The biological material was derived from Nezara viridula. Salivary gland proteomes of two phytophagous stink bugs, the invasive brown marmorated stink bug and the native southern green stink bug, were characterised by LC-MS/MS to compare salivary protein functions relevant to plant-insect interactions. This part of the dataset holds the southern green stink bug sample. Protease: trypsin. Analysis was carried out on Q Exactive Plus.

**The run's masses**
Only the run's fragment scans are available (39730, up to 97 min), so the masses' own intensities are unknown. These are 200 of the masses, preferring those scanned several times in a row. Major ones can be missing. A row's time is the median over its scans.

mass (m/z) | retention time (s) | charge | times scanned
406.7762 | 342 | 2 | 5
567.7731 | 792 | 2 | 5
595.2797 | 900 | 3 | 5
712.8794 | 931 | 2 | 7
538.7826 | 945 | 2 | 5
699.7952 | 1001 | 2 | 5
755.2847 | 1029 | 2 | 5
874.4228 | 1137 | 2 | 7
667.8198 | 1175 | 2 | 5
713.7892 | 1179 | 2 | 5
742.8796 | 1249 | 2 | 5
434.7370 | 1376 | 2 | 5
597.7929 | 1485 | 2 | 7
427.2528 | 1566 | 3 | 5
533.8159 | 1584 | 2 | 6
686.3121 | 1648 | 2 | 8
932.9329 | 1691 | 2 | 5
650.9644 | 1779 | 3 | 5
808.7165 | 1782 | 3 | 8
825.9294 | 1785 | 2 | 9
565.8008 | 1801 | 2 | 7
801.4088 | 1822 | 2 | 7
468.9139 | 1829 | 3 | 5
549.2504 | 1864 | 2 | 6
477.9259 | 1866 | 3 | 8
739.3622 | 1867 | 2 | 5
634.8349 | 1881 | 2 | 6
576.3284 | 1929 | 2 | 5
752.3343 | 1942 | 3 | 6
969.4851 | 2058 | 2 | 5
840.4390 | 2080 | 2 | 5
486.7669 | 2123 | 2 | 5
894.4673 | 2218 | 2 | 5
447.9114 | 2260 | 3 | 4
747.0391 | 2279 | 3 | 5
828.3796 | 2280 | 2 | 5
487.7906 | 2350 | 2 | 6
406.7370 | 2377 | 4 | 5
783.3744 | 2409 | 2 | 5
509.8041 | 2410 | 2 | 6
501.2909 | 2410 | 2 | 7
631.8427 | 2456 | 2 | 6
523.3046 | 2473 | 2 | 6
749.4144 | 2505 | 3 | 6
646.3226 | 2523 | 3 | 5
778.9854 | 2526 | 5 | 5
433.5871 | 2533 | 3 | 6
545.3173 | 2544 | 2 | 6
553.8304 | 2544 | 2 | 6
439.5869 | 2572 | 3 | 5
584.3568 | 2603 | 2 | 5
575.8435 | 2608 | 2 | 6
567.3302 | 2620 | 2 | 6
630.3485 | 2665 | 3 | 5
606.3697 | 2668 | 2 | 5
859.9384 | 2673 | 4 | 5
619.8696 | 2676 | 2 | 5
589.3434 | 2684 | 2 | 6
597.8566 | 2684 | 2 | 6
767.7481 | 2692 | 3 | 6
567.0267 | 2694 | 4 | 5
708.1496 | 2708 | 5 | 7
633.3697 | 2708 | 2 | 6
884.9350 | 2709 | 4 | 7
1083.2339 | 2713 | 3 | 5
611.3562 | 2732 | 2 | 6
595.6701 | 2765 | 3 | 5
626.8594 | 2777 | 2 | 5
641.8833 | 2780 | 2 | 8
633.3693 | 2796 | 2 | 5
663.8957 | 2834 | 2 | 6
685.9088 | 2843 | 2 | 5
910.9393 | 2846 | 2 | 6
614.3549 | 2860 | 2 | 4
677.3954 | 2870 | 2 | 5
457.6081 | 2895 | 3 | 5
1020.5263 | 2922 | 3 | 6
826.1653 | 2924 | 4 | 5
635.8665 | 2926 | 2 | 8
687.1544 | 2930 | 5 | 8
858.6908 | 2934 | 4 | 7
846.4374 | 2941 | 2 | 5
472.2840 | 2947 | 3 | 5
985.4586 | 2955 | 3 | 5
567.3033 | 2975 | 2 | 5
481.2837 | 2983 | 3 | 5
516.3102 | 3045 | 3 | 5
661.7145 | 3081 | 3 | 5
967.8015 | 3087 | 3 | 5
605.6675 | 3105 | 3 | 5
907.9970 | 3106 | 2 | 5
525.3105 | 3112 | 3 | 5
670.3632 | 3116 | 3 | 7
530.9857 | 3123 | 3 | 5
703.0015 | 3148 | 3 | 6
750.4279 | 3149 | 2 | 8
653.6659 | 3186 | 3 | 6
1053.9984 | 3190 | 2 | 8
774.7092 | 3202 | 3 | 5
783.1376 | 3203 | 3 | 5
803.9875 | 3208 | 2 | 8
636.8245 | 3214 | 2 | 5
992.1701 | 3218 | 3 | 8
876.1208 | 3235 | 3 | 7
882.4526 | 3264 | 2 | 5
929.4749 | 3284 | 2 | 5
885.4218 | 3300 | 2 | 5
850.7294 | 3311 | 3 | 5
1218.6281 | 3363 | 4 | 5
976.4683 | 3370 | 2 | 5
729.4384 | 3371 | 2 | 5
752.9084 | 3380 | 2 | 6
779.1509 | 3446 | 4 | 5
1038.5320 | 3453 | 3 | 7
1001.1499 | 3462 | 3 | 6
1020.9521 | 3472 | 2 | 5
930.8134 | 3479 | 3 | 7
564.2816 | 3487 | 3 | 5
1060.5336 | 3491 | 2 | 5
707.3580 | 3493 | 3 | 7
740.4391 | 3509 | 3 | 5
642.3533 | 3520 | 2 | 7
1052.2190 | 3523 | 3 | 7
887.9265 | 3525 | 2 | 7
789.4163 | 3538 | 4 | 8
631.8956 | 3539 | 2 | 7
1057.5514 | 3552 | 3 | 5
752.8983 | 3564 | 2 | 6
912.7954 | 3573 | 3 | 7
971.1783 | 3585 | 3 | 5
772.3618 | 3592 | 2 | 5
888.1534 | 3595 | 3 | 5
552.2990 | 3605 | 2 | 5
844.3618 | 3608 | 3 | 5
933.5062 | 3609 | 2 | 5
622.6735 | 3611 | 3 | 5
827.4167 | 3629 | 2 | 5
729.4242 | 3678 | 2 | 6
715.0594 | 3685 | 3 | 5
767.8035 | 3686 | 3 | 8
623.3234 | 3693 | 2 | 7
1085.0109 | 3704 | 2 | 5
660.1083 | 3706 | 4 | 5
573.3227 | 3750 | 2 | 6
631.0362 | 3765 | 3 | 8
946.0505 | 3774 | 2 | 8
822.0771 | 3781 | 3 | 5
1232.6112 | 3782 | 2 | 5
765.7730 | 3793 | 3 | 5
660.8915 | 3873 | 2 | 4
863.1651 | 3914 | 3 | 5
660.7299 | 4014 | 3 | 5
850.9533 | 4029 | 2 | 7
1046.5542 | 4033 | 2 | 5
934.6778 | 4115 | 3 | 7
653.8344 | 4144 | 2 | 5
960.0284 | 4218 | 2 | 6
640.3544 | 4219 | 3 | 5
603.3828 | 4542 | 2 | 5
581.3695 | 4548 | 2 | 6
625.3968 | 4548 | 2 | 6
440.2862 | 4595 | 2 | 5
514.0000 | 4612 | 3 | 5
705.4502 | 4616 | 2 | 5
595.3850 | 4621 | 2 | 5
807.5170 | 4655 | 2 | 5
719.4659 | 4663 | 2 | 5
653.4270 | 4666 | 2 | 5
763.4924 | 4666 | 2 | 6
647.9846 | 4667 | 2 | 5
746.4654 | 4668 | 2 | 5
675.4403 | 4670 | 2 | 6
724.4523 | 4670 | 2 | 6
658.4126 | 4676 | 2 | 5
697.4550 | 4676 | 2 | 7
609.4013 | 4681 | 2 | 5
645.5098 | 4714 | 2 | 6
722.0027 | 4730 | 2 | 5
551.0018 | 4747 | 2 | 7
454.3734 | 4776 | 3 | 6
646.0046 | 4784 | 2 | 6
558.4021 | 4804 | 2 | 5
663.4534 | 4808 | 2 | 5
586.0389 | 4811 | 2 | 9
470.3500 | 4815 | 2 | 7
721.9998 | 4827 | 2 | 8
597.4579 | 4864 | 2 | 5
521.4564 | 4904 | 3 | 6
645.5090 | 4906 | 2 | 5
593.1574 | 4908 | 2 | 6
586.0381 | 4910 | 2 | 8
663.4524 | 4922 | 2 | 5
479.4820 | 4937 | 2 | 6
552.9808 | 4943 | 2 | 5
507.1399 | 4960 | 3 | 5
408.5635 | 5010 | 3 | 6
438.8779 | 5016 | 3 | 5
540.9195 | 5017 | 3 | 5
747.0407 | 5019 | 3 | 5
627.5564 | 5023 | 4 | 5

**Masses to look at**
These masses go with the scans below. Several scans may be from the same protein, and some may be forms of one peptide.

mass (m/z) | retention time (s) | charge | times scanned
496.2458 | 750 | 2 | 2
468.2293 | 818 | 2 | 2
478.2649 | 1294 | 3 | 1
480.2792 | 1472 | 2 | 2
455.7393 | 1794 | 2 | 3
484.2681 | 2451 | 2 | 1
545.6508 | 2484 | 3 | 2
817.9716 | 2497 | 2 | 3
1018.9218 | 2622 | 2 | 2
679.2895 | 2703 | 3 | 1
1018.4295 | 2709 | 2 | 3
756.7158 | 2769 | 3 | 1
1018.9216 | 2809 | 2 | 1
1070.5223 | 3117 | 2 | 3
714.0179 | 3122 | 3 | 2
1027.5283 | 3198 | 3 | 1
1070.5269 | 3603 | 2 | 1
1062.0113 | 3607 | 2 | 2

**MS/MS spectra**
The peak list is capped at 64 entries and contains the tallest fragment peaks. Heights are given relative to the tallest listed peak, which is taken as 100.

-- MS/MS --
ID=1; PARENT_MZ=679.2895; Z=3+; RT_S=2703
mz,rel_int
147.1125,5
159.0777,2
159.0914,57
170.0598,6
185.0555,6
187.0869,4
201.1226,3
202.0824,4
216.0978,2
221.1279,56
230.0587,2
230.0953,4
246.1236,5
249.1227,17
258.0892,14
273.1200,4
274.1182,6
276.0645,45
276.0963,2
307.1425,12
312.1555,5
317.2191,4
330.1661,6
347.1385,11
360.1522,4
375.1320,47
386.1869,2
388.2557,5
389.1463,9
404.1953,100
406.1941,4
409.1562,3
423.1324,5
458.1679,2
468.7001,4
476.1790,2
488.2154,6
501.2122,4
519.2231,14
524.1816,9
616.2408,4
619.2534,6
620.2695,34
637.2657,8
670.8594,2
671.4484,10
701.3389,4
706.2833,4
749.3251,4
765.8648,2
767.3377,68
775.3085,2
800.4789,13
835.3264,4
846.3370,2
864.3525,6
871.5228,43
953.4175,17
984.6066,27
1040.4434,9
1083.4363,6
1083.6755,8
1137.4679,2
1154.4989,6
Potential peptides:
#1 TFC[Carbamidomethyl]DLSSANSWFTDPC[Carbamidomethyl]K - very strong
From: SUEL-type lectin domain-containing protein (NEZAVI_LOCUS14677, A0A9P0HS40)
Labelled peaks: 147.1125 -> y1; 159.0777 -> SA internal; 159.0914 -> Imm-W; 201.1226 -> LS internal; 202.0824 -> NS internal; 221.1279 -> a2; 230.0953 -> PC[Carbamidomethyl]-CO internal; 246.1236 -> SW-CO internal; 249.1227 -> b2; 258.0892 -> PC[Carbamidomethyl] internal; 273.1200 -> SAN internal; 274.1182 -> SW internal; 307.1425 -> y2; 360.1522 -> SSAN internal; 386.1869 -> y3-H2O; 389.1463 -> C[Carbamidomethyl]DL internal; 404.1953 -> y3; 409.1562 -> b3; 423.1324 -> FC[Carbamidomethyl]D internal; 468.7001 -> y7-NH3++; 476.1790 -> C[Carbamidomethyl]DLS internal; 501.2122 -> y4-H2O; 519.2231 -> y4; 524.1816 -> b4; 619.2534 -> b5-H2O; 620.2695 -> y5; 637.2657 -> b5; 706.2833 -> b6-H2O; 749.3251 -> y6-H2O; 767.3377 -> y6; 864.3525 -> b8-H2O; 953.4175 -> y7; 1040.4434 -> y8; 1083.4363 -> b10; 1137.4679 -> y9-NH3; 1154.4989 -> y9
Further peaks fit a co-eluting peptide: C[Carbamidomethyl]DVIAEGIIAAVK (2+), giving 276.0645 -> b2; 317.2191 -> y3; 375.1320 -> b3; 388.2557 -> y4; 488.2154 -> b4; 671.4484 -> y7; 871.5228 -> y9; 984.6066 -> y10; 1083.6755 -> y11

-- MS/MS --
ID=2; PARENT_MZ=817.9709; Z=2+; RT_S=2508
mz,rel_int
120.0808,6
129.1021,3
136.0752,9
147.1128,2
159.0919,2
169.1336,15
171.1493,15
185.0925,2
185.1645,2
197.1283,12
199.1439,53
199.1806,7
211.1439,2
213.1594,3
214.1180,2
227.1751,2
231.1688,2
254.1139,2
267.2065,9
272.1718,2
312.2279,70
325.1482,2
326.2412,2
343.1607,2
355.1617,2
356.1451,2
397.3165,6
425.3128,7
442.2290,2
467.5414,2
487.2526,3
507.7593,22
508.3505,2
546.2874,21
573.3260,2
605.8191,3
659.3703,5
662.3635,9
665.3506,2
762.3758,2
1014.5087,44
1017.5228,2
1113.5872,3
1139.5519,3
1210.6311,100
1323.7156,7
Potential peptides:
#1 VVIIPVPEELPSSQK - very strong
From: SUEL-type lectin domain-containing protein (NEZAVI_LOCUS14677, A0A9P0HS40)
Labelled peaks: 129.1021 -> y1-H2O; 147.1128 -> y1; 169.1336 -> PV-CO internal; 171.1493 -> a2; 185.0925 -> PS internal; 185.1645 -> VI-CO internal; 197.1283 -> PV internal; 199.1439 -> b2; 199.1806 -> II-CO internal; 211.1439 -> IP internal; 213.1594 -> VI internal; 227.1751 -> II internal; 312.2279 -> b3; 326.2412 -> VII internal; 356.1451 -> PEE internal; 397.3165 -> a4; 425.3128 -> b4; 507.7593 -> y9++; 546.2874 -> y5; 605.8191 -> y11++; 659.3703 -> y6; 662.3635 -> y12++; 665.3506 -> PVPEEL internal; 1014.5087 -> y9; 1113.5872 -> y10; 1210.6311 -> y11; 1323.7156 -> y12

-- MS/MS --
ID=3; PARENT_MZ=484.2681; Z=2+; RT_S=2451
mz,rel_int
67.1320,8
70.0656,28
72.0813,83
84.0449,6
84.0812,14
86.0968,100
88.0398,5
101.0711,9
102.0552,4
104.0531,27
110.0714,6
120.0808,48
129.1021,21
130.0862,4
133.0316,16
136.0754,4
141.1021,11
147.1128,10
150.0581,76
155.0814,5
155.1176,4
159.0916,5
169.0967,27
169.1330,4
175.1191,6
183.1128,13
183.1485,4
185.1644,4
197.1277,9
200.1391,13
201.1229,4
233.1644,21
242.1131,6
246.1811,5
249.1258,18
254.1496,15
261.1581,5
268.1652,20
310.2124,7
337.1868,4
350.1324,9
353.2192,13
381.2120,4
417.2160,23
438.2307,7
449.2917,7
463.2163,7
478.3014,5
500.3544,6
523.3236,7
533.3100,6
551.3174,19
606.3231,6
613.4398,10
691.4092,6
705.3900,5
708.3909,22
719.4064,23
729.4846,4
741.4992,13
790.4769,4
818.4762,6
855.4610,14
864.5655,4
Potential peptides:
#1 GPSPVIPAVM - very strong
From: SUEL-type lectin domain-containing protein (NEZAVI_LOCUS14677, A0A9P0HS40)
Labelled peaks: 70.0656 -> Imm-P; 72.0813 -> Imm-V; 86.0968 -> Imm-L/I; 104.0531 -> Imm-M; 141.1021 -> PA-CO internal; 150.0581 -> y1; 155.0814 -> b2; 169.0967 -> PA internal; 169.1330 -> PV-CO internal; 197.1277 -> PV internal; 242.1131 -> b3; 249.1258 -> y2; 268.1652 -> PAV internal; 310.2124 -> PVI internal; 381.2120 -> PSPV internal; 417.2160 -> y4; 438.2307 -> b5; 478.3014 -> PVIPA internal; 523.3236 -> a6; 533.3100 -> b6-H2O; 551.3174 -> b6; 691.4092 -> a8; 719.4064 -> b8; 790.4769 -> a9; 818.4762 -> b9

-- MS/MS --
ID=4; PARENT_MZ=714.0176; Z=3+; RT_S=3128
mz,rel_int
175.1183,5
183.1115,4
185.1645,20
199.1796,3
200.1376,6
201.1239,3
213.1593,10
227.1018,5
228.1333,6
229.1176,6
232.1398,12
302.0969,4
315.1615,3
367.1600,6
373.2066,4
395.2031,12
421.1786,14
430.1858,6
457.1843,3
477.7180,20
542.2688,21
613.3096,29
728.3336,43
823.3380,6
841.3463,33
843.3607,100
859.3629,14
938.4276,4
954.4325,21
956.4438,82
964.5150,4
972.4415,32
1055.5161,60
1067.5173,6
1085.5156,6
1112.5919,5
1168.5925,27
Potential peptides:
#1 QVSC[Carbamidomethyl]PEGTIIVIDDAFYGR - very strong
From: SUEL-type lectin domain-containing protein (NEZAVI_LOCUS14677, A0A9P0HS40)
Labelled peaks: 175.1183 -> y1; 185.1645 -> IV-CO internal; 200.1376 -> a2; 201.1239 -> ID-CO internal; 213.1593 -> IV internal; 227.1018 -> PE internal; 228.1333 -> b2; 229.1176 -> ID internal; 232.1398 -> y2; 302.0969 -> DDA internal; 315.1615 -> b3; 395.2031 -> y3; 457.1843 -> b4-H2O; 542.2688 -> y4; 613.3096 -> y5; 728.3336 -> y6; 841.3463 -> b8-H2O; 843.3607 -> y7; 859.3629 -> b8; 938.4276 -> y8-H2O; 954.4325 -> b9-H2O; 956.4438 -> y8; 972.4415 -> b9; 1055.5161 -> y9; 1067.5173 -> b10-H2O; 1085.5156 -> b10; 1168.5925 -> y10

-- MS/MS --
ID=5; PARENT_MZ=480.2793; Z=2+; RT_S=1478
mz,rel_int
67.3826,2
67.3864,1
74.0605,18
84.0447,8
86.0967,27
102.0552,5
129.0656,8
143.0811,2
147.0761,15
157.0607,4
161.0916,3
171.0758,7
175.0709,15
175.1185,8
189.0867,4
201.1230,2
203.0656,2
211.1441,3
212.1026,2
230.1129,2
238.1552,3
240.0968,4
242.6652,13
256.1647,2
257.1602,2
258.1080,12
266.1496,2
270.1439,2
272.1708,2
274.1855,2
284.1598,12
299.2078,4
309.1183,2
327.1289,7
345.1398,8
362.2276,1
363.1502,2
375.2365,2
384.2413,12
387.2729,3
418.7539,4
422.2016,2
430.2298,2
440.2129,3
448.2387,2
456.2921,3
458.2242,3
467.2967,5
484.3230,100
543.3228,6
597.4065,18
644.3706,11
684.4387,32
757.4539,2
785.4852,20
Potential peptides:
#1 SSTSLPIVR - very strong
From: SUEL-type lectin domain-containing protein (NEZAVI_LOCUS14677, A0A9P0HS40)
Labelled peaks: 74.0605 -> Imm-T; 86.0967 -> Imm-L/I; 147.0761 -> a2; 157.0607 -> b2-H2O; 161.0916 -> ST-CO internal; 171.0758 -> ST-H2O internal; 175.0709 -> b2; 175.1185 -> y1; 189.0867 -> ST internal; 201.1230 -> SL internal; 211.1441 -> LP internal; 242.6652 -> y4++; 257.1602 -> y2-NH3; 258.1080 -> b3-H2O; 274.1855 -> y2; 299.2078 -> y5++; 345.1398 -> b4-H2O; 363.1502 -> b4; 384.2413 -> y7-H2O++; 387.2729 -> y3; 458.2242 -> b5-H2O; 467.2967 -> y4-NH3; 484.3230 -> y4; 597.4065 -> y5; 684.4387 -> y6; 785.4852 -> y7
Further peaks fit a co-eluting peptide: SDITSAIPR (2+), giving 203.0656 -> b2; 272.1708 -> y2; 456.2921 -> y4; 543.3228 -> y5; 644.3706 -> y6; 757.4539 -> y7

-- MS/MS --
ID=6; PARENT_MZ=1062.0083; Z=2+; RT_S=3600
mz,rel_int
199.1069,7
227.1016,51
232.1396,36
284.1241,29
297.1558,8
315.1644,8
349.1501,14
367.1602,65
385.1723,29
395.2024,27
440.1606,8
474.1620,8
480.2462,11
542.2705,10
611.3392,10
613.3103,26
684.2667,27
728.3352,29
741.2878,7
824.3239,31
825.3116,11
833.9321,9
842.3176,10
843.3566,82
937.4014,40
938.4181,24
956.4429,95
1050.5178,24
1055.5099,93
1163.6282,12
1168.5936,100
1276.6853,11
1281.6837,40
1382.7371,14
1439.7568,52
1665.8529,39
Against scan 4, this peptide measures about 17.03 Da lighter. The peaks in common include scan 4's y3, y4, y5, y6, y7, y8, y9 and y10.
Potential peptides:
#1 [Gln->pyro-Glu]-QVSC[Carbamidomethyl]PEGTIIVIDDAFYGR - very strong
From: SUEL-type lectin domain-containing protein (NEZAVI_LOCUS14677, A0A9P0HS40)
Labelled peaks: 199.1069 -> PE-CO internal; 227.1016 -> PE internal; 232.1396 -> y2; 284.1241 -> PEG internal; 385.1723 -> PEGT internal; 395.2024 -> y3; 440.1606 -> b4-H2O; 474.1620 -> SC[Carbamidomethyl]PE internal; 542.2705 -> y4; 611.3392 -> PEGTII internal; 613.3103 -> y5; 684.2667 -> b6; 728.3352 -> y6; 741.2878 -> b7; 824.3239 -> b8-H2O; 825.3116 -> b8-NH3; 843.3566 -> y7; 937.4014 -> b9-H2O; 938.4181 -> y8-H2O; 956.4429 -> y8; 1055.5099 -> y9; 1168.5936 -> y10; 1281.6837 -> y11; 1382.7371 -> y12; 1439.7568 -> y13; 1665.8529 -> y15

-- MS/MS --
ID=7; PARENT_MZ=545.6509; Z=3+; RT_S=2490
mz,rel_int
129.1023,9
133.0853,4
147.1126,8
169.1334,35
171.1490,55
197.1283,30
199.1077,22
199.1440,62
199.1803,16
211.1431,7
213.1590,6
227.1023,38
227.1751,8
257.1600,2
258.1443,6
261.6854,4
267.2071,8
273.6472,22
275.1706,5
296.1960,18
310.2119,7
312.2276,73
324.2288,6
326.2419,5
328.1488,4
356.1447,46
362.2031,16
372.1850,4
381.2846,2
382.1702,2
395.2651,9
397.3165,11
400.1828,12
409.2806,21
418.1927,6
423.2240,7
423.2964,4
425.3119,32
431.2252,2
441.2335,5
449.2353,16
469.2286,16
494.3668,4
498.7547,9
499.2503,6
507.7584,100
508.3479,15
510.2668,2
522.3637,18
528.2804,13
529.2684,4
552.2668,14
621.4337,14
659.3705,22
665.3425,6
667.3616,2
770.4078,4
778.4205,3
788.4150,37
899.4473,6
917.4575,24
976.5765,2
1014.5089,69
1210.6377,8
The same neutral mass as scan 2, at another charge and at about the same time. The peaks in common include that scan's b2, b3, b4, y1, y6, y9, y9++ and y11.
Potential peptides:
#1 VVIIPVPEELPSSQK - very strong
From: SUEL-type lectin domain-containing protein (NEZAVI_LOCUS14677, A0A9P0HS40)
Labelled peaks: 129.1023 -> y1-H2O; 147.1126 -> y1; 169.1334 -> PV-CO internal; 171.1490 -> a2; 197.1283 -> PV internal; 199.1077 -> PE-CO internal; 199.1440 -> b2; 199.1803 -> II-CO internal; 211.1431 -> IP internal; 213.1590 -> VI internal; 227.1023 -> PE internal; 227.1751 -> II internal; 257.1600 -> y2-H2O; 258.1443 -> y2-NH3; 273.6472 -> y5++; 275.1706 -> y2; 310.2119 -> IPV internal; 312.2276 -> b3; 324.2288 -> IIP internal; 326.2419 -> VII internal; 356.1447 -> PEE internal; 362.2031 -> y3; 397.3165 -> a4; 400.1828 -> PSSQ internal; 423.2240 -> PVPE internal; 423.2964 -> VIIP internal; 425.3119 -> b4; 431.2252 -> y4-H2O; 449.2353 -> y4; 469.2286 -> PEEL internal; 494.3668 -> a5; 498.7547 -> y9-H2O++; 499.2503 -> y9-NH3++; 507.7584 -> y9++; 522.3637 -> b5; 528.2804 -> y5-H2O; 552.2668 -> PVPEE internal; 621.4337 -> b6; 659.3705 -> y6; 770.4078 -> y7-H2O; 788.4150 -> y7; 899.4473 -> y8-H2O; 917.4575 -> y8; 976.5765 -> b9; 1014.5089 -> y9; 1210.6377 -> y11

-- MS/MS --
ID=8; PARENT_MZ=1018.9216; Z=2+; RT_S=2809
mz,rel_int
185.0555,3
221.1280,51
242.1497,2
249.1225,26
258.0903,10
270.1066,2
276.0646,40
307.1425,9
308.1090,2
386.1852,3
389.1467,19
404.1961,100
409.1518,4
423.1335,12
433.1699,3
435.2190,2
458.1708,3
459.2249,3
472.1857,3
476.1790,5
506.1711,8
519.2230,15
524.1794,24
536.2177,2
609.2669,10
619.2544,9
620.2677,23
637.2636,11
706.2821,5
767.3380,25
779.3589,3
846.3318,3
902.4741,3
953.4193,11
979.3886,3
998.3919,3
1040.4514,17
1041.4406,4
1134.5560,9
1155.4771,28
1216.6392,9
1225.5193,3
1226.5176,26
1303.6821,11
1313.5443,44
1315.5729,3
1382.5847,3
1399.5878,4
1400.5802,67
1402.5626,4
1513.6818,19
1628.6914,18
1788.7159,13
Relative to scan 1, the neutral mass is about 0.98 Da heavier. Recurring here: that scan's b5, y2, y3, y4, y5, y6, y7 and y8. Shifted by that mass: that scan's y9 to 1155.4771.
Potential peptides:
#1 TFC[Carbamidomethyl]DLSSAN[Deamidated]SWFTDPC[Carbamidomethyl]K - very strong
From: SUEL-type lectin domain-containing protein (NEZAVI_LOCUS14677, A0A9P0HS40)
Labelled peaks: 221.1280 -> a2; 249.1225 -> b2; 258.0903 -> PC[Carbamidomethyl] internal; 276.0646 -> C[Carbamidomethyl]D internal; 307.1425 -> y2; 386.1852 -> y3-H2O; 389.1467 -> C[Carbamidomethyl]DL internal; 404.1961 -> y3; 409.1518 -> b3; 423.1335 -> FC[Carbamidomethyl]D internal; 476.1790 -> C[Carbamidomethyl]DLS internal; 506.1711 -> b4-H2O; 519.2230 -> y4; 524.1794 -> b4; 536.2177 -> FC[Carbamidomethyl]DL internal; 609.2669 -> a5; 619.2544 -> b5-H2O; 620.2677 -> y5; 637.2636 -> b5; 706.2821 -> b6-H2O; 767.3380 -> y6; 953.4193 -> y7; 979.3886 -> b9-H2O; 1040.4514 -> y8; 1155.4771 -> y9; 1226.5176 -> y10; 1313.5443 -> y11; 1400.5802 -> y12; 1628.6914 -> y14; 1788.7159 -> y15

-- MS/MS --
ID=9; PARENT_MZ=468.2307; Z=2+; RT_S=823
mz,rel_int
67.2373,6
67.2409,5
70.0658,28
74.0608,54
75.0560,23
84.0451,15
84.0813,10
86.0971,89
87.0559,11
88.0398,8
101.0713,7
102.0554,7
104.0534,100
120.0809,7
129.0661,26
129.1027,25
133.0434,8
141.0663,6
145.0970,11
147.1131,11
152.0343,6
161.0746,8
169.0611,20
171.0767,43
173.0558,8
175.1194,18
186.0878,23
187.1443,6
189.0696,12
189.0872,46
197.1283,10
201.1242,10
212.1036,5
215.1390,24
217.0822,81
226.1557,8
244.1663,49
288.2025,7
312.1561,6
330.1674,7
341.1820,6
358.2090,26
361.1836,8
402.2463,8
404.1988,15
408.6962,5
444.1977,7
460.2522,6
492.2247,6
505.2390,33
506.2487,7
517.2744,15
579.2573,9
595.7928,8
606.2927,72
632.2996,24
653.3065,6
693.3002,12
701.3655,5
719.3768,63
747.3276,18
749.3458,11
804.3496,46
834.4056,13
Potential peptides:
#1 TDLTTC[Carbamidomethyl]PK - very strong
From: SUEL-type lectin domain-containing protein (NEZAVI_LOCUS14677, A0A9P0HS40)
Labelled peaks: 70.0658 -> Imm-P; 74.0608 -> a1; 84.0813 -> Imm-K-NH3; 86.0971 -> Imm-L/I; 88.0398 -> Imm-D; 129.1027 -> y1-H2O; 133.0434 -> Imm-C(cam); 147.1131 -> y1; 187.1443 -> LT-CO internal; 189.0872 -> a2; 197.1283 -> LT-H2O internal; 215.1390 -> LT internal; 217.0822 -> b2; 226.1557 -> y2-H2O; 244.1663 -> y2; 312.1561 -> b3-H2O; 330.1674 -> b3; 404.1988 -> y3; 408.6962 -> y7-H2O++; 606.2927 -> y5; 701.3655 -> y6-H2O; 719.3768 -> y6; 834.4056 -> y7

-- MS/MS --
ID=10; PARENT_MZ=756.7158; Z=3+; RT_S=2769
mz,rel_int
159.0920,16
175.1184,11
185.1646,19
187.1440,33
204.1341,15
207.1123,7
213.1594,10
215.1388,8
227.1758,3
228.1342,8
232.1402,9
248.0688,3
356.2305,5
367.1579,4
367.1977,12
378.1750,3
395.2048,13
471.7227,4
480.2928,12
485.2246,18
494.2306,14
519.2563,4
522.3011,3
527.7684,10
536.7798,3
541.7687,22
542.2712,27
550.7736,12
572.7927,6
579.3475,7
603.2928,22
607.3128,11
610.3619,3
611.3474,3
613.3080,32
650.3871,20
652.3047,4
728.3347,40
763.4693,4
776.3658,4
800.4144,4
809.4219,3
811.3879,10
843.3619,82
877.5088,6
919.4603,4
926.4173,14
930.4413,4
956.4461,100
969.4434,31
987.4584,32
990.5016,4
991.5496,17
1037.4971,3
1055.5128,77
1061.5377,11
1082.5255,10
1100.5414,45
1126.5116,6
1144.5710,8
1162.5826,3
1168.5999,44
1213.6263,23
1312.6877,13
Against scan 4, the neutral mass is about 128.09 Da heavier. Shared peaks include that scan's y3, y4, y5, y6, y7, y8, y9 and y10. Moved by the same mass: that scan's b2 to 356.2305 (b3 here), b8 to 987.4584 (b9 here), b9 to 1100.5414 (b10 here), b10 to 1213.6263 (b11 here).
Potential peptides:
#1 KQVSC[Carbamidomethyl]PEGTIIVIDDAFYGR - very strong
From: SUEL-type lectin domain-containing protein (NEZAVI_LOCUS14677, A0A9P0HS40)
Labelled peaks: 175.1184 -> y1; 185.1646 -> IV-CO internal; 187.1440 -> TI-CO internal; 213.1594 -> IV internal; 215.1388 -> TI internal; 227.1758 -> II internal; 228.1342 -> QV internal; 232.1402 -> y2; 248.0688 -> SC[Carbamidomethyl] internal; 356.2305 -> b3; 378.1750 -> y3-NH3; 395.2048 -> y3; 485.2246 -> b9-H2O++; 494.2306 -> b9++; 519.2563 -> y9-H2O++; 541.7687 -> b10-H2O++; 542.2712 -> y4; 550.7736 -> b10++; 603.2928 -> b5; 607.3128 -> b11++; 613.3080 -> y5; 728.3347 -> y6; 843.3619 -> y7; 956.4461 -> y8; 969.4434 -> b9-H2O; 987.4584 -> b9; 1037.4971 -> y9-H2O; 1055.5128 -> y9; 1082.5255 -> b10-H2O; 1100.5414 -> b10; 1168.5999 -> y10; 1213.6263 -> b11; 1312.6877 -> b12

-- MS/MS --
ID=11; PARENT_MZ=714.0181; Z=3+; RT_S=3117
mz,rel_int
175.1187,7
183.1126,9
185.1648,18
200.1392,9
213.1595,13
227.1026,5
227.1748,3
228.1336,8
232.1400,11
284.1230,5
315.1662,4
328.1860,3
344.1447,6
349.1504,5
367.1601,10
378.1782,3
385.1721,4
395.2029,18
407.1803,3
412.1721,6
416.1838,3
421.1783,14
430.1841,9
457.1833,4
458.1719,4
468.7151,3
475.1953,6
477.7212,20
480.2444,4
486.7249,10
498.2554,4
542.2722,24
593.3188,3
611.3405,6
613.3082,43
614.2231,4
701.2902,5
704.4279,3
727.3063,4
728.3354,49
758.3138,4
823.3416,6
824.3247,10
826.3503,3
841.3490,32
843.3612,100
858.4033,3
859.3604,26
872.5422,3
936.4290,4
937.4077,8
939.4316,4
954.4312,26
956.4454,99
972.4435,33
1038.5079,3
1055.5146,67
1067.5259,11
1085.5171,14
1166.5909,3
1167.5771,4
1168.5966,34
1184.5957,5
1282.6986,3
The same precursor as scan 4 and at about the same time. Recurring here: that scan's y3, y4, y5, y6, y7, y8, y9 and y10.
Potential peptides:
#1 QVSC[Carbamidomethyl]PEGTIIVIDDAFYGR - very strong
From: SUEL-type lectin domain-containing protein (NEZAVI_LOCUS14677, A0A9P0HS40)
Labelled peaks: 175.1187 -> y1; 185.1648 -> IV-CO internal; 200.1392 -> a2; 213.1595 -> IV internal; 227.1026 -> PE internal; 227.1748 -> II internal; 228.1336 -> b2; 232.1400 -> y2; 284.1230 -> PEG internal; 315.1662 -> b3; 328.1860 -> VID internal; 344.1447 -> IDD internal; 378.1782 -> y3-NH3; 385.1721 -> PEGT internal; 395.2029 -> y3; 457.1833 -> b4-H2O; 458.1719 -> b4-NH3; 475.1953 -> b4; 498.2554 -> PEGTI internal; 542.2722 -> y4; 611.3405 -> PEGTII internal; 613.3082 -> y5; 701.2902 -> b6; 728.3354 -> y6; 758.3138 -> b7; 841.3490 -> b8-H2O; 843.3612 -> y7; 859.3604 -> b8; 954.4312 -> b9-H2O; 956.4454 -> y8; 972.4435 -> b9; 1055.5146 -> y9; 1067.5259 -> b10-H2O; 1166.5909 -> b11-H2O; 1167.5771 -> b11-NH3; 1168.5966 -> y10; 1184.5957 -> b11

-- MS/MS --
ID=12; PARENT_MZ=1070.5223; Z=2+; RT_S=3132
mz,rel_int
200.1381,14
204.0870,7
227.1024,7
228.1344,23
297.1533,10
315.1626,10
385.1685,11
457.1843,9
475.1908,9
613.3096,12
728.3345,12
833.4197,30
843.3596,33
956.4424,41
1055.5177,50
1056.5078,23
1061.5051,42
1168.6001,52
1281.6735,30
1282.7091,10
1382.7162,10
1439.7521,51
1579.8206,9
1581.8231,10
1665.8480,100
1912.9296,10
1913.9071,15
The same neutral mass as scan 4, at another charge and at about the same time. The peaks in common include scan 4's b2, b3, y5, y6, y7, y8, y9 and y10.
Potential peptides:
#1 QVSC[Carbamidomethyl]PEGTIIVIDDAFYGR - very strong
From: SUEL-type lectin domain-containing protein (NEZAVI_LOCUS14677, A0A9P0HS40)
Labelled peaks: 200.1381 -> a2; 227.1024 -> PE internal; 228.1344 -> b2; 297.1533 -> b3-H2O; 315.1626 -> b3; 385.1685 -> PEGT internal; 457.1843 -> b4-H2O; 475.1908 -> b4; 613.3096 -> y5; 728.3345 -> y6; 833.4197 -> y15++; 843.3596 -> y7; 956.4424 -> y8; 1055.5177 -> y9; 1061.5051 -> parent-H2O++; 1168.6001 -> y10; 1281.6735 -> y11; 1382.7162 -> y12; 1439.7521 -> y13; 1665.8480 -> y15; 1912.9296 -> y17

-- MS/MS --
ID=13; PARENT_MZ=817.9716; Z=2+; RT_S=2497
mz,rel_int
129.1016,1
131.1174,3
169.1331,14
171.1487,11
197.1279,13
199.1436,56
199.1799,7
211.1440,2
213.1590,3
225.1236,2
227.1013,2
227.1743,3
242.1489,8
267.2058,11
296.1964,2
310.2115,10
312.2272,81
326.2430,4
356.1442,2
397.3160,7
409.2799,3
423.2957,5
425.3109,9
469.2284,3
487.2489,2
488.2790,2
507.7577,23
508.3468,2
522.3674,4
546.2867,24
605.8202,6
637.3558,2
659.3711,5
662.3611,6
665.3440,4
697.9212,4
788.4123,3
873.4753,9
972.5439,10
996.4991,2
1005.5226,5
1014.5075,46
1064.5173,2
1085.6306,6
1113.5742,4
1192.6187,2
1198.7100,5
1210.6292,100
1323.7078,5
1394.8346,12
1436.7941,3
Same precursor as scan 2 and at about the same time. Recurring here: that scan's y6, y9, y9++, y10, y11, y11++, y12 and y12++.
Potential peptides:
#1 VVIIPVPEELPSSQK - very strong
From: SUEL-type lectin domain-containing protein (NEZAVI_LOCUS14677, A0A9P0HS40)
Labelled peaks: 129.1016 -> y1-H2O; 169.1331 -> PV-CO internal; 171.1487 -> a2; 197.1279 -> PV internal; 199.1436 -> b2; 199.1799 -> II-CO internal; 211.1440 -> IP internal; 213.1590 -> VI internal; 227.1013 -> PE internal; 227.1743 -> II internal; 310.2115 -> IPV internal; 312.2272 -> b3; 326.2430 -> VII internal; 356.1442 -> PEE internal; 397.3160 -> a4; 423.2957 -> VIIP internal; 425.3109 -> b4; 469.2284 -> PEEL internal; 507.7577 -> y9++; 522.3674 -> b5; 546.2867 -> y5; 605.8202 -> y11++; 659.3711 -> y6; 662.3611 -> y12++; 665.3440 -> PVPEEL internal; 788.4123 -> y7; 996.4991 -> y9-H2O; 1014.5075 -> y9; 1113.5742 -> y10; 1192.6187 -> y11-H2O; 1210.6292 -> y11; 1323.7078 -> y12; 1436.7941 -> y13

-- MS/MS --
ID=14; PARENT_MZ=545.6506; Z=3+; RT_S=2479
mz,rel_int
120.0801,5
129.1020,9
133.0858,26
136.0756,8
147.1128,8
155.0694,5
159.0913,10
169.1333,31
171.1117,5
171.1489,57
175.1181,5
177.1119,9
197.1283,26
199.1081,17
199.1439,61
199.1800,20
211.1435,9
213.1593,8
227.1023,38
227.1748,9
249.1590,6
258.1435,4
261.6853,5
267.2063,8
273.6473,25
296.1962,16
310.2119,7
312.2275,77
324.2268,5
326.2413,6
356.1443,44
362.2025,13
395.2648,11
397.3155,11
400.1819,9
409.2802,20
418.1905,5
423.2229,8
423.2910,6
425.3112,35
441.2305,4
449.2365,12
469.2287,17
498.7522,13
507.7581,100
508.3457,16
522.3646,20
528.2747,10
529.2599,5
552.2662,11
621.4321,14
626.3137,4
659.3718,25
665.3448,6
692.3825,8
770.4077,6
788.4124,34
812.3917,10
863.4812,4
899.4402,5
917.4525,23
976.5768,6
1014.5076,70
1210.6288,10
Same precursor as scan 7 and at about the same time. Recurring here: scan 7's y4, y5++, y6, y7, y8, y9, y9++ and y11.
Potential peptides:
#1 VVIIPVPEELPSSQK - very strong
From: SUEL-type lectin domain-containing protein (NEZAVI_LOCUS14677, A0A9P0HS40)
Labelled peaks: 129.1020 -> y1-H2O; 147.1128 -> y1; 169.1333 -> PV-CO internal; 171.1489 -> a2; 197.1283 -> PV internal; 199.1081 -> PE-CO internal; 199.1439 -> b2; 199.1800 -> II-CO internal; 211.1435 -> IP internal; 213.1593 -> VI internal; 227.1023 -> PE internal; 227.1748 -> II internal; 258.1435 -> y2-NH3; 273.6473 -> y5++; 310.2119 -> IPV internal; 312.2275 -> b3; 324.2268 -> IIP internal; 326.2413 -> VII internal; 356.1443 -> PEE internal; 362.2025 -> y3; 397.3155 -> a4; 400.1819 -> PSSQ internal; 423.2229 -> PVPE internal; 425.3112 -> b4; 449.2365 -> y4; 469.2287 -> PEEL internal; 498.7522 -> y9-H2O++; 507.7581 -> y9++; 522.3646 -> b5; 528.2747 -> y5-H2O; 529.2599 -> y5-NH3; 552.2662 -> PVPEE internal; 621.4321 -> b6; 659.3718 -> y6; 665.3448 -> PVPEEL internal; 770.4077 -> y7-H2O; 788.4124 -> y7; 899.4402 -> y8-H2O; 917.4525 -> y8; 976.5768 -> b9; 1014.5076 -> y9; 1210.6288 -> y11

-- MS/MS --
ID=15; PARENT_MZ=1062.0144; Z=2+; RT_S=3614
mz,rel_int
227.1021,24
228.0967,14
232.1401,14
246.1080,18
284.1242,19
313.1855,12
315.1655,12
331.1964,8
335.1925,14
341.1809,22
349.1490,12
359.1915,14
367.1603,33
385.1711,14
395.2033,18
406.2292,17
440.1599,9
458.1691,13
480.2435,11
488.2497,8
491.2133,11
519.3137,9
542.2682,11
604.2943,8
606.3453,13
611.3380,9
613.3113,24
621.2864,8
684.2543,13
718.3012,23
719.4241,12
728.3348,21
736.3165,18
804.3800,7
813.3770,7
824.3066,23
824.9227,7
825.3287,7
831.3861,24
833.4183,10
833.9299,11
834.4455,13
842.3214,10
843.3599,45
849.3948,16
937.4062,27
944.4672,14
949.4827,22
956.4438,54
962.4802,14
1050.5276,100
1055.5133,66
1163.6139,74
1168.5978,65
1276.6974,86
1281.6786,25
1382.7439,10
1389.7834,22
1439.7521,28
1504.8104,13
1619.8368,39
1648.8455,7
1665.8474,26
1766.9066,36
Same precursor as scan 6 and at about the same time. Recurring here: scan 6's y6, y7, y8, y9, y10, y11, y13 and y15.
Potential peptides:
#1 [Gln->pyro-Glu]-QVSC[Carbamidomethyl]PEGTIIVIDDAFYGR - very strong
From: SUEL-type lectin domain-containing protein (NEZAVI_LOCUS14677, A0A9P0HS40)
Labelled peaks: 232.1401 -> y2; 284.1242 -> PEG internal; 385.1711 -> PEGT internal; 395.2033 -> y3; 440.1599 -> b4-H2O; 458.1691 -> b4; 542.2682 -> y4; 611.3380 -> PEGTII internal; 613.3113 -> y5; 728.3348 -> y6; 833.4183 -> y15++; 843.3599 -> y7; 937.4062 -> b9-H2O; 956.4438 -> y8; 1055.5133 -> y9; 1168.5978 -> y10; 1281.6786 -> y11; 1439.7521 -> y13; 1665.8474 -> y15

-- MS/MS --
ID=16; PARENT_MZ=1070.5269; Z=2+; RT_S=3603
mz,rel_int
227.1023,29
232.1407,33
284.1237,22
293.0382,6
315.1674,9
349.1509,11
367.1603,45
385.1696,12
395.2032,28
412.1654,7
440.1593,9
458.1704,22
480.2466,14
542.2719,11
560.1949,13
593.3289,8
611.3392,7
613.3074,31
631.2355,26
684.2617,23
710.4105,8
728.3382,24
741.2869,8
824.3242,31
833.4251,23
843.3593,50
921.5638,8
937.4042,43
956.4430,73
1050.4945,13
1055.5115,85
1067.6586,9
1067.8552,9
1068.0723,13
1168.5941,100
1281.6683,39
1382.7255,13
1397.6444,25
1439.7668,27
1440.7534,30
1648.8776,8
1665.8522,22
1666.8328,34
Same neutral mass as scan 11, in a different charge state, but 8 min later. Shared peaks include that scan's y3, y4, y5, y6, y7, y8, y9 and y10.
Potential peptides:
#1 QVSC[Carbamidomethyl]PEGTIIVIDDAFYGR - very strong
From: SUEL-type lectin domain-containing protein (NEZAVI_LOCUS14677, A0A9P0HS40)
Labelled peaks: 227.1023 -> PE internal; 232.1407 -> y2; 284.1237 -> PEG internal; 315.1674 -> b3; 385.1696 -> PEGT internal; 395.2032 -> y3; 458.1704 -> b4-NH3; 542.2719 -> y4; 611.3392 -> PEGTII internal; 613.3074 -> y5; 684.2617 -> b6-NH3; 728.3382 -> y6; 741.2869 -> b7-NH3; 833.4251 -> y15++; 843.3593 -> y7; 956.4430 -> y8; 1055.5115 -> y9; 1168.5941 -> y10; 1281.6683 -> y11; 1382.7255 -> y12; 1665.8522 -> y15

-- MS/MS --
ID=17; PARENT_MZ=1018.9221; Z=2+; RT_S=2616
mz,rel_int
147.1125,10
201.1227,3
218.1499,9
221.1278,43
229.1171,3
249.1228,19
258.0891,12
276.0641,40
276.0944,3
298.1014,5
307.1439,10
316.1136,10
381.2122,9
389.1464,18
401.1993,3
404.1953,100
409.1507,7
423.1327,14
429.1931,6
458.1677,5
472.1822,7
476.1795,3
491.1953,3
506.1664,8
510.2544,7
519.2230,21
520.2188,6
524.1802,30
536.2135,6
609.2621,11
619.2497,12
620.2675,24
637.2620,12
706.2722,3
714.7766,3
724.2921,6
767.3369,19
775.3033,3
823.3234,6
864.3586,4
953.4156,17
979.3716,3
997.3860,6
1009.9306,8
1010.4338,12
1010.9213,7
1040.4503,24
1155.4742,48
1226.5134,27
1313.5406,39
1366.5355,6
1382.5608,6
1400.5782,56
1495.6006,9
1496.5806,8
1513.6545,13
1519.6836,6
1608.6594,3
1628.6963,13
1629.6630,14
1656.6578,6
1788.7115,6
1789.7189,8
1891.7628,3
The same precursor as scan 8, but 3 min earlier. The peaks in common include scan 8's y7, y8, y9, y10, y11, y12, y14 and y15.
Potential peptides:
#1 TFC[Carbamidomethyl]DLSSAN[Deamidated]SWFTDPC[Carbamidomethyl]K - very strong
From: SUEL-type lectin domain-containing protein (NEZAVI_LOCUS14677, A0A9P0HS40)
Labelled peaks: 147.1125 -> y1; 201.1227 -> LS internal; 221.1278 -> a2; 229.1171 -> DL internal; 249.1228 -> b2; 258.0891 -> PC[Carbamidomethyl] internal; 276.0641 -> C[Carbamidomethyl]D internal; 307.1439 -> y2; 389.1464 -> C[Carbamidomethyl]DL internal; 404.1953 -> y3; 409.1507 -> b3; 423.1327 -> FC[Carbamidomethyl]D internal; 476.1795 -> C[Carbamidomethyl]DLS internal; 506.1664 -> b4-H2O; 519.2230 -> y4; 524.1802 -> b4; 536.2135 -> FC[Carbamidomethyl]DL internal; 619.2497 -> b5-H2O; 620.2675 -> y5; 637.2620 -> b5; 724.2921 -> b6; 767.3369 -> y6; 864.3586 -> b8-H2O; 953.4156 -> y7; 979.3716 -> b9-H2O; 997.3860 -> b9; 1040.4503 -> y8; 1155.4742 -> y9; 1226.5134 -> y10; 1313.5406 -> y11; 1382.5608 -> y12-H2O; 1400.5782 -> y12; 1513.6545 -> y13; 1628.6963 -> y14; 1788.7115 -> y15; 1789.7189 -> y15 isotope

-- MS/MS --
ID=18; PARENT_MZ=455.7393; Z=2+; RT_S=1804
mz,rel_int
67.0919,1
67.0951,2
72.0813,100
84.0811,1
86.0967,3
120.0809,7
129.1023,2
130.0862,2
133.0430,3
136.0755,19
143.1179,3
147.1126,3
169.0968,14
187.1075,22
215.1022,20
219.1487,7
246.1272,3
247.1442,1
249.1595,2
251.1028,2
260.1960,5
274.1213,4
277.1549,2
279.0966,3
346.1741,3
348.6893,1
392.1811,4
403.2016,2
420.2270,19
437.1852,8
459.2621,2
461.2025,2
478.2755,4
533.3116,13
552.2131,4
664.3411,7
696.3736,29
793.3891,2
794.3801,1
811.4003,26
Potential peptides:
#1 VDYLC[Carbamidomethyl]LK - very strong
From: SUEL-type lectin domain-containing protein (NEZAVI_LOCUS14677, A0A9P0HS40)
Labelled peaks: 72.0813 -> Imm-V; 84.0811 -> Imm-K-NH3; 86.0967 -> Imm-L/I; 129.1023 -> y1-H2O; 130.0862 -> y1-NH3; 133.0430 -> Imm-C(cam); 136.0755 -> Imm-Y; 147.1126 -> y1; 187.1075 -> a2; 215.1022 -> b2; 246.1272 -> LC[Carbamidomethyl]-CO internal; 249.1595 -> YL-CO internal; 251.1028 -> DY-CO internal; 260.1960 -> y2; 274.1213 -> LC[Carbamidomethyl] internal; 277.1549 -> YL internal; 279.0966 -> DY internal; 348.6893 -> y5++; 392.1811 -> DYL internal; 403.2016 -> y3-NH3; 420.2270 -> y3; 437.1852 -> YLC[Carbamidomethyl] internal; 533.3116 -> y4; 552.2131 -> DYLC[Carbamidomethyl] internal; 696.3736 -> y5; 793.3891 -> y6-H2O; 794.3801 -> y6-NH3; 811.4003 -> y6

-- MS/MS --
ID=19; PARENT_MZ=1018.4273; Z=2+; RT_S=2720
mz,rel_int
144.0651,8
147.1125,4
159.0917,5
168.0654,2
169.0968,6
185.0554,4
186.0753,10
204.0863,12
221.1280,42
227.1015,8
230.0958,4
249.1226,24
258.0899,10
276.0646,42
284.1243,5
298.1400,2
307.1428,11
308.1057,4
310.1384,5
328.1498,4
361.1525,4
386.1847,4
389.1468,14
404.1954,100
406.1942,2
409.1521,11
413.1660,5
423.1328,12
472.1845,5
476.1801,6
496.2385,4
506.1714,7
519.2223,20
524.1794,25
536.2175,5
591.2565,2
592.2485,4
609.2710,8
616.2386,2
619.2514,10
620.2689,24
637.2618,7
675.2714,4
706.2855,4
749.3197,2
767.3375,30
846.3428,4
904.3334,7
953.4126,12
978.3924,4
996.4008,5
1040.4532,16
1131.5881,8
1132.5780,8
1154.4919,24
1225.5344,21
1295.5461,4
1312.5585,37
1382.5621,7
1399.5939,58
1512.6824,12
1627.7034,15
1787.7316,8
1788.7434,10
The same neutral mass as scan 1, in a different charge state and at about the same time. Shared peaks include that scan's y2, y3, y4, y5, y6, y7, y8 and y9.
Potential peptides:
#1 TFC[Carbamidomethyl]DLSSANSWFTDPC[Carbamidomethyl]K - very strong
From: SUEL-type lectin domain-containing protein (NEZAVI_LOCUS14677, A0A9P0HS40)
Labelled peaks: 147.1125 -> y1; 159.0917 -> Imm-W; 221.1280 -> a2; 230.0958 -> PC[Carbamidomethyl]-CO internal; 249.1226 -> b2; 258.0899 -> PC[Carbamidomethyl] internal; 276.0646 -> C[Carbamidomethyl]D internal; 307.1428 -> y2; 308.1057 -> FC[Carbamidomethyl] internal; 386.1847 -> y3-H2O; 389.1468 -> C[Carbamidomethyl]DL internal; 404.1954 -> y3; 409.1521 -> b3; 423.1328 -> FC[Carbamidomethyl]D internal; 476.1801 -> C[Carbamidomethyl]DLS internal; 506.1714 -> b4-H2O; 519.2223 -> y4; 524.1794 -> b4; 536.2175 -> FC[Carbamidomethyl]DL internal; 609.2710 -> a5; 619.2514 -> b5-H2O; 620.2689 -> y5; 637.2618 -> b5; 706.2855 -> b6-H2O; 749.3197 -> y6-H2O; 767.3375 -> y6; 953.4126 -> y7; 978.3924 -> b9-H2O; 996.4008 -> b9; 1040.4532 -> y8; 1154.4919 -> y9; 1225.5344 -> y10; 1312.5585 -> y11; 1382.5621 -> y12-NH3; 1399.5939 -> y12; 1512.6824 -> y13; 1627.7034 -> y14; 1787.7316 -> y15; 1788.7434 -> y15 isotope

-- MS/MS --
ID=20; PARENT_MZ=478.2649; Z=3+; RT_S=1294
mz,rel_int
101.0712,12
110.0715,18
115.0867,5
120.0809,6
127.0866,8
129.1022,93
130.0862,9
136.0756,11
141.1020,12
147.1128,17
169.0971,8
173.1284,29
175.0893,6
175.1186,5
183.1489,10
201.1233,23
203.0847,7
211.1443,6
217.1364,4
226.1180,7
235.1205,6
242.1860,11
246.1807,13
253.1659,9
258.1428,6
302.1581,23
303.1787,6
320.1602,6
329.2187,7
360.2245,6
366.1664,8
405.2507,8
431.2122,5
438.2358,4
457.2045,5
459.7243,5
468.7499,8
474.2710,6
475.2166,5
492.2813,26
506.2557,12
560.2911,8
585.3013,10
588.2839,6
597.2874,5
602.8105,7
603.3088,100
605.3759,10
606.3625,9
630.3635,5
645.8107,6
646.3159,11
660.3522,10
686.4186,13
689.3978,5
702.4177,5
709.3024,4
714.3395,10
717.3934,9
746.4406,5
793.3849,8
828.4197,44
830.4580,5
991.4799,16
Potential peptides:
#1 ISIKYPQPGSSQK - very strong
From: SUEL-type lectin domain-containing protein (NEZAVI_LOCUS14677, A0A9P0HS40)
Labelled peaks: 101.0712 -> Imm-Q; 129.1022 -> y1-H2O; 130.0862 -> y1-NH3; 136.0756 -> Imm-Y; 147.1128 -> y1; 173.1284 -> a2; 201.1233 -> b2; 226.1180 -> PQ internal; 242.1860 -> IK internal; 258.1428 -> y2-NH3; 302.1581 -> y6++; 329.2187 -> SIK internal; 405.2507 -> IKY internal; 457.2045 -> PGSSQ internal; 492.2813 -> SIKY internal; 506.2557 -> y5; 560.2911 -> y10++; 585.3013 -> y6-H2O; 603.3088 -> y6; 660.3522 -> y12++; 702.4177 -> b6; 714.3395 -> y7-NH3; 828.4197 -> y8; 991.4799 -> y9

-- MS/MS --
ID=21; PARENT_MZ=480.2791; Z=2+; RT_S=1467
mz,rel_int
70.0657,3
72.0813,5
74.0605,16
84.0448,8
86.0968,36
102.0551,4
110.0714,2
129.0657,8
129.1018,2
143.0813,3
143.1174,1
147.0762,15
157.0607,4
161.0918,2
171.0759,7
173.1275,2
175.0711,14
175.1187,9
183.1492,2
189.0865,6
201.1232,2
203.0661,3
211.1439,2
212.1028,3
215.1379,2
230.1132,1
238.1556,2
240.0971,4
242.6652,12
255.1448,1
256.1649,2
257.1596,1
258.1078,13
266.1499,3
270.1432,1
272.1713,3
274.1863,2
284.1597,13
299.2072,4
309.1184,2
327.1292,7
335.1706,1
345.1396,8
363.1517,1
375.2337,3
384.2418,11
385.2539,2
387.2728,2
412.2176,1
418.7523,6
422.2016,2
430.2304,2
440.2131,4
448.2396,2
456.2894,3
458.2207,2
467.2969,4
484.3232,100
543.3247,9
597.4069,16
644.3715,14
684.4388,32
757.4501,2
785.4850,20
The same precursor as scan 5 and at about the same time. The peaks in common include scan 5's y2, y3, y4, y4++, y5, y5++, y6 and y7.
Potential peptides:
#1 SSTSLPIVR - very strong
From: SUEL-type lectin domain-containing protein (NEZAVI_LOCUS14677, A0A9P0HS40)
Labelled peaks: 70.0657 -> Imm-P; 72.0813 -> Imm-V; 74.0605 -> Imm-T; 86.0968 -> Imm-L/I; 147.0762 -> a2; 157.0607 -> b2-H2O; 161.0918 -> ST-CO internal; 171.0759 -> ST-H2O internal; 173.1275 -> SL-CO internal; 175.0711 -> b2; 175.1187 -> y1; 183.1492 -> LP-CO internal; 189.0865 -> ST internal; 201.1232 -> SL internal; 211.1439 -> LP internal; 242.6652 -> y4++; 257.1596 -> y2-NH3; 258.1078 -> b3-H2O; 274.1863 -> y2; 299.2072 -> y5++; 345.1396 -> b4-H2O; 363.1517 -> b4; 384.2418 -> y7-H2O++; 387.2728 -> y3; 458.2207 -> b5-H2O; 467.2969 -> y4-NH3; 484.3232 -> y4; 597.4069 -> y5; 684.4388 -> y6; 785.4850 -> y7
Further peaks fit a co-eluting peptide: SDITSAIPR (2+), giving 203.0661 -> b2; 272.1713 -> y2; 385.2539 -> y3; 456.2894 -> y4; 543.3247 -> y5; 644.3715 -> y6; 757.4501 -> y7

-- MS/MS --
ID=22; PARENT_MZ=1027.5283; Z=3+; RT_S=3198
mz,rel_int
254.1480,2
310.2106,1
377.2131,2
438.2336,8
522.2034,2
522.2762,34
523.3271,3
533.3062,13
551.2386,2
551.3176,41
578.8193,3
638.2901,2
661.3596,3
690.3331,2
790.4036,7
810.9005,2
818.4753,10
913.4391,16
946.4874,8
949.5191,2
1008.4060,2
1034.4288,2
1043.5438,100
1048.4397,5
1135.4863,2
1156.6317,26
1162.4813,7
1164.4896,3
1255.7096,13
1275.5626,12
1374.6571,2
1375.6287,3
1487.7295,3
Compared with scan 3, the neutral mass is about 2113.04 Da heavier. Recurring here: that scan's b5, b6 and b9.
Potential peptides:
#1 GPSPVIPAVMQYENDNLVIPGVEQGVTTR - strong
From: SUEL-type lectin domain-containing protein (NEZAVI_LOCUS14677, A0A9P0HS40)
Labelled peaks: 254.1480 -> PGV internal; 310.2106 -> PVI internal; 377.2131 -> y3; 438.2336 -> b5; 522.2762 -> y10++; 533.3062 -> y5; 551.3176 -> b6; 578.8193 -> y11++; 661.3596 -> y6; 790.4036 -> y7; 818.4753 -> b9; 946.4874 -> y9; 949.5191 -> b10; 1043.5438 -> y10; 1156.6317 -> y11; 1255.7096 -> y12

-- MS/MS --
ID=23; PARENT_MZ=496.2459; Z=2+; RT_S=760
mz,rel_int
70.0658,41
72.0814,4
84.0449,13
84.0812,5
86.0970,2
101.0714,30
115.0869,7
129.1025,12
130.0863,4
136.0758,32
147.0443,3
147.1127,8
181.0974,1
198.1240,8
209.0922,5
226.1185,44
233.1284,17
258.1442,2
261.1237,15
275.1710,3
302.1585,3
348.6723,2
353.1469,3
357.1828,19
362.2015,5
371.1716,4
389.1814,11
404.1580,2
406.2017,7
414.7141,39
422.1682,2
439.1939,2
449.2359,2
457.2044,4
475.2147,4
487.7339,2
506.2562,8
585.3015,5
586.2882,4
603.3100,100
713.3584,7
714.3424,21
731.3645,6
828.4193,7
Against scan 20, this peptide measures about 441.30 Da lighter. Recurring here: scan 20's y1, y5, y6, y6++ and y8. Moved by the same mass: scan 20's b6 to 261.1237 (b2 here).
Potential peptides:
#1 YPQPGSSQK - very strong
From: SUEL-type lectin domain-containing protein (NEZAVI_LOCUS14677, A0A9P0HS40)
Labelled peaks: 70.0658 -> Imm-P; 84.0449 -> Imm-Q-NH3; 84.0812 -> Imm-K-NH3; 101.0714 -> Imm-Q; 129.1025 -> y1-H2O; 130.0863 -> y1-NH3; 136.0758 -> Imm-Y; 147.1127 -> y1; 198.1240 -> PQ-CO internal; 226.1185 -> PQ internal; 233.1284 -> a2; 258.1442 -> y2-NH3; 261.1237 -> b2; 275.1710 -> y2; 302.1585 -> y6++; 357.1828 -> y7-H2O++; 362.2015 -> y3; 371.1716 -> b3-H2O; 389.1814 -> b3; 406.2017 -> y8-NH3++; 414.7141 -> y8++; 449.2359 -> y4; 457.2044 -> PGSSQ internal; 487.7339 -> parent-NH3++; 506.2562 -> y5; 585.3015 -> y6-H2O; 586.2882 -> y6-NH3; 603.3100 -> y6; 713.3584 -> y7-H2O; 714.3424 -> y7-NH3; 731.3645 -> y7; 828.4193 -> y8

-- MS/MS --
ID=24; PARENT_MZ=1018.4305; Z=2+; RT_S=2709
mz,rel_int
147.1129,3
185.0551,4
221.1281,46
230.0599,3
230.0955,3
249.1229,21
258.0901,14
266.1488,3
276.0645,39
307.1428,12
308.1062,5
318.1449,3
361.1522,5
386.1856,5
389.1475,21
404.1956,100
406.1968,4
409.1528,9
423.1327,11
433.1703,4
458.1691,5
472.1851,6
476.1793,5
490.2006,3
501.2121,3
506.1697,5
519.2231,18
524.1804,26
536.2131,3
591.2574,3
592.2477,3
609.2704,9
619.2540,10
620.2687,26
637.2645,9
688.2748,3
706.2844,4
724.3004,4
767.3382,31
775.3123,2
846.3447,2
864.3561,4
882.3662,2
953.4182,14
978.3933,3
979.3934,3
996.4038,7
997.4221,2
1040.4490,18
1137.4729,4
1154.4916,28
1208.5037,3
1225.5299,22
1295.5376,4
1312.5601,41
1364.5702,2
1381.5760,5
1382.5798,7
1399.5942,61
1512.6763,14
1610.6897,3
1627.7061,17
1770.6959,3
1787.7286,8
Same neutral mass as scan 1, in a different charge state and at about the same time. The peaks in common include that scan's y2, y3, y4, y5, y6, y7, y8 and y9.
Potential peptides:
#1 TFC[Carbamidomethyl]DLSSANSWFTDPC[Carbamidomethyl]K - very strong
From: SUEL-type lectin domain-containing protein (NEZAVI_LOCUS14677, A0A9P0HS40)
Labelled peaks: 147.1129 -> y1; 221.1281 -> a2; 230.0955 -> PC[Carbamidomethyl]-CO internal; 249.1229 -> b2; 258.0901 -> PC[Carbamidomethyl] internal; 276.0645 -> C[Carbamidomethyl]D internal; 307.1428 -> y2; 308.1062 -> FC[Carbamidomethyl] internal; 386.1856 -> y3-H2O; 389.1475 -> C[Carbamidomethyl]DL internal; 404.1956 -> y3; 409.1528 -> b3; 423.1327 -> FC[Carbamidomethyl]D internal; 476.1793 -> C[Carbamidomethyl]DLS internal; 501.2121 -> y4-H2O; 506.1697 -> b4-H2O; 519.2231 -> y4; 524.1804 -> b4; 536.2131 -> FC[Carbamidomethyl]DL internal; 609.2704 -> a5; 619.2540 -> b5-H2O; 620.2687 -> y5; 637.2645 -> b5; 706.2844 -> b6-H2O; 724.3004 -> b6; 767.3382 -> y6; 864.3561 -> b8-H2O; 882.3662 -> b8; 953.4182 -> y7; 978.3933 -> b9-H2O; 979.3934 -> b9-H2O isotope; 996.4038 -> b9; 1040.4490 -> y8; 1137.4729 -> y9-NH3; 1154.4916 -> y9; 1208.5037 -> y10-NH3; 1225.5299 -> y10; 1295.5376 -> y11-NH3; 1312.5601 -> y11; 1381.5760 -> y12-H2O; 1382.5798 -> y12-H2O isotope; 1399.5942 -> y12; 1512.6763 -> y13; 1610.6897 -> y14-NH3; 1627.7061 -> y14; 1770.6959 -> y15-NH3; 1787.7286 -> y15

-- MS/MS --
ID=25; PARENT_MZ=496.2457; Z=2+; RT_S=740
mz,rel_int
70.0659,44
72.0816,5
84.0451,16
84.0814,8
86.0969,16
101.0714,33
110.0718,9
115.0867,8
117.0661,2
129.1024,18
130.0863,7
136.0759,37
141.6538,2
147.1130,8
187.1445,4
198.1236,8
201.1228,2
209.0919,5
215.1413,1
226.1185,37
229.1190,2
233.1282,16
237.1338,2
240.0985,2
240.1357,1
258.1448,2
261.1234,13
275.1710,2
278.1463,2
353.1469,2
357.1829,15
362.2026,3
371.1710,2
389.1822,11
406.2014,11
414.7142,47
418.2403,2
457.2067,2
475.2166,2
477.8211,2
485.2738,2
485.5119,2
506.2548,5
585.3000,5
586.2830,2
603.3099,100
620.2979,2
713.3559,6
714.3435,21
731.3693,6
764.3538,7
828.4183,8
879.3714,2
The same precursor as scan 23 and at about the same time. Recurring here: scan 23's y1, y2, y3, y5, y6, y7, y8 and y8++.
Potential peptides:
#1 YPQPGSSQK - very strong
From: SUEL-type lectin domain-containing protein (NEZAVI_LOCUS14677, A0A9P0HS40)
Labelled peaks: 70.0659 -> Imm-P; 84.0451 -> Imm-Q-NH3; 84.0814 -> Imm-K-NH3; 101.0714 -> Imm-Q; 129.1024 -> y1-H2O; 130.0863 -> y1-NH3; 136.0759 -> Imm-Y; 147.1130 -> y1; 198.1236 -> PQ-CO internal; 226.1185 -> PQ internal; 233.1282 -> a2; 258.1448 -> y2-NH3; 261.1234 -> b2; 275.1710 -> y2; 357.1829 -> y7-H2O++; 362.2026 -> y3; 371.1710 -> b3-H2O; 389.1822 -> b3; 406.2014 -> y8-NH3++; 414.7142 -> y8++; 457.2067 -> PGSSQ internal; 506.2548 -> y5; 585.3000 -> y6-H2O; 586.2830 -> y6-NH3; 603.3099 -> y6; 713.3559 -> y7-H2O; 714.3435 -> y7-NH3; 731.3693 -> y7; 828.4183 -> y8

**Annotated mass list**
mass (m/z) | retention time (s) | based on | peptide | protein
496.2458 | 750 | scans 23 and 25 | YPQPGSSQK | SUEL-type lectin domain-containing protein (A0A9P0HS40)
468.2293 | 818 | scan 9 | TDLTTC[Carbamidomethyl]PK | SUEL-type lectin domain-containing protein (A0A9P0HS40)
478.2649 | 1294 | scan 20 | ISIKYPQPGSSQK | SUEL-type lectin domain-containing protein (A0A9P0HS40)
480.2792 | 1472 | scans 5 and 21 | SSTSLPIVR | SUEL-type lectin domain-containing protein (A0A9P0HS40)
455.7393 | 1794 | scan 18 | VDYLC[Carbamidomethyl]LK | SUEL-type lectin domain-containing protein (A0A9P0HS40)
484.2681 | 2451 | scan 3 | GPSPVIPAVM | SUEL-type lectin domain-containing protein (A0A9P0HS40)
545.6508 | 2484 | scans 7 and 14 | VVIIPVPEELPSSQK | SUEL-type lectin domain-containing protein (A0A9P0HS40)
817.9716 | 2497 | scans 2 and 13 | VVIIPVPEELPSSQK | SUEL-type lectin domain-containing protein (A0A9P0HS40)
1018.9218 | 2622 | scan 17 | TFC[Carbamidomethyl]DLSSAN[Deamidated]SWFTDPC[Carbamidomethyl]K | SUEL-type lectin domain-containing protein (A0A9P0HS40)
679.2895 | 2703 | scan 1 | TFC[Carbamidomethyl]DLSSANSWFTDPC[Carbamidomethyl]K | SUEL-type lectin domain-containing protein (A0A9P0HS40)
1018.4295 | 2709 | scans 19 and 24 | TFC[Carbamidomethyl]DLSSANSWFTDPC[Carbamidomethyl]K | SUEL-type lectin domain-containing protein (A0A9P0HS40)
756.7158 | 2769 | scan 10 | KQVSC[Carbamidomethyl]PEGTIIVIDDAFYGR | SUEL-type lectin domain-containing protein (A0A9P0HS40)
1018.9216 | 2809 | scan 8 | TFC[Carbamidomethyl]DLSSAN[Deamidated]SWFTDPC[Carbamidomethyl]K | SUEL-type lectin domain-containing protein (A0A9P0HS40)
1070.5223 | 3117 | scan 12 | QVSC[Carbamidomethyl]PEGTIIVIDDAFYGR | SUEL-type lectin domain-containing protein (A0A9P0HS40)
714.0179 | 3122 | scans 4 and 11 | QVSC[Carbamidomethyl]PEGTIIVIDDAFYGR | SUEL-type lectin domain-containing protein (A0A9P0HS40)
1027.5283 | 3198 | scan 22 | GPSPVIPAVMQYENDNLVIPGVEQGVTTR | SUEL-type lectin domain-containing protein (A0A9P0HS40)
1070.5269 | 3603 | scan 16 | QVSC[Carbamidomethyl]PEGTIIVIDDAFYGR | SUEL-type lectin domain-containing protein (A0A9P0HS40)
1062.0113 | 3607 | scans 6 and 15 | [Gln->pyro-Glu]-QVSC[Carbamidomethyl]PEGTIIVIDDAFYGR | SUEL-type lectin domain-containing protein (A0A9P0HS40)

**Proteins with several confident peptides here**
- Scans 1, 2, 3, 4, 5, 6, 7, 8, 9, 10, 11, 12, 13, 14, 15, 16, 17, 18, 19, 20, 21, 22, 23, 24 and 25: 11 peptides of SUEL-type lectin domain-containing protein (NEZAVI_LOCUS14677, A0A9P0HS40). These scans cover residues 66-94, 129-156, 167-175, 182-198, 206-212, 453-465 and 482-496 of its 640 residues.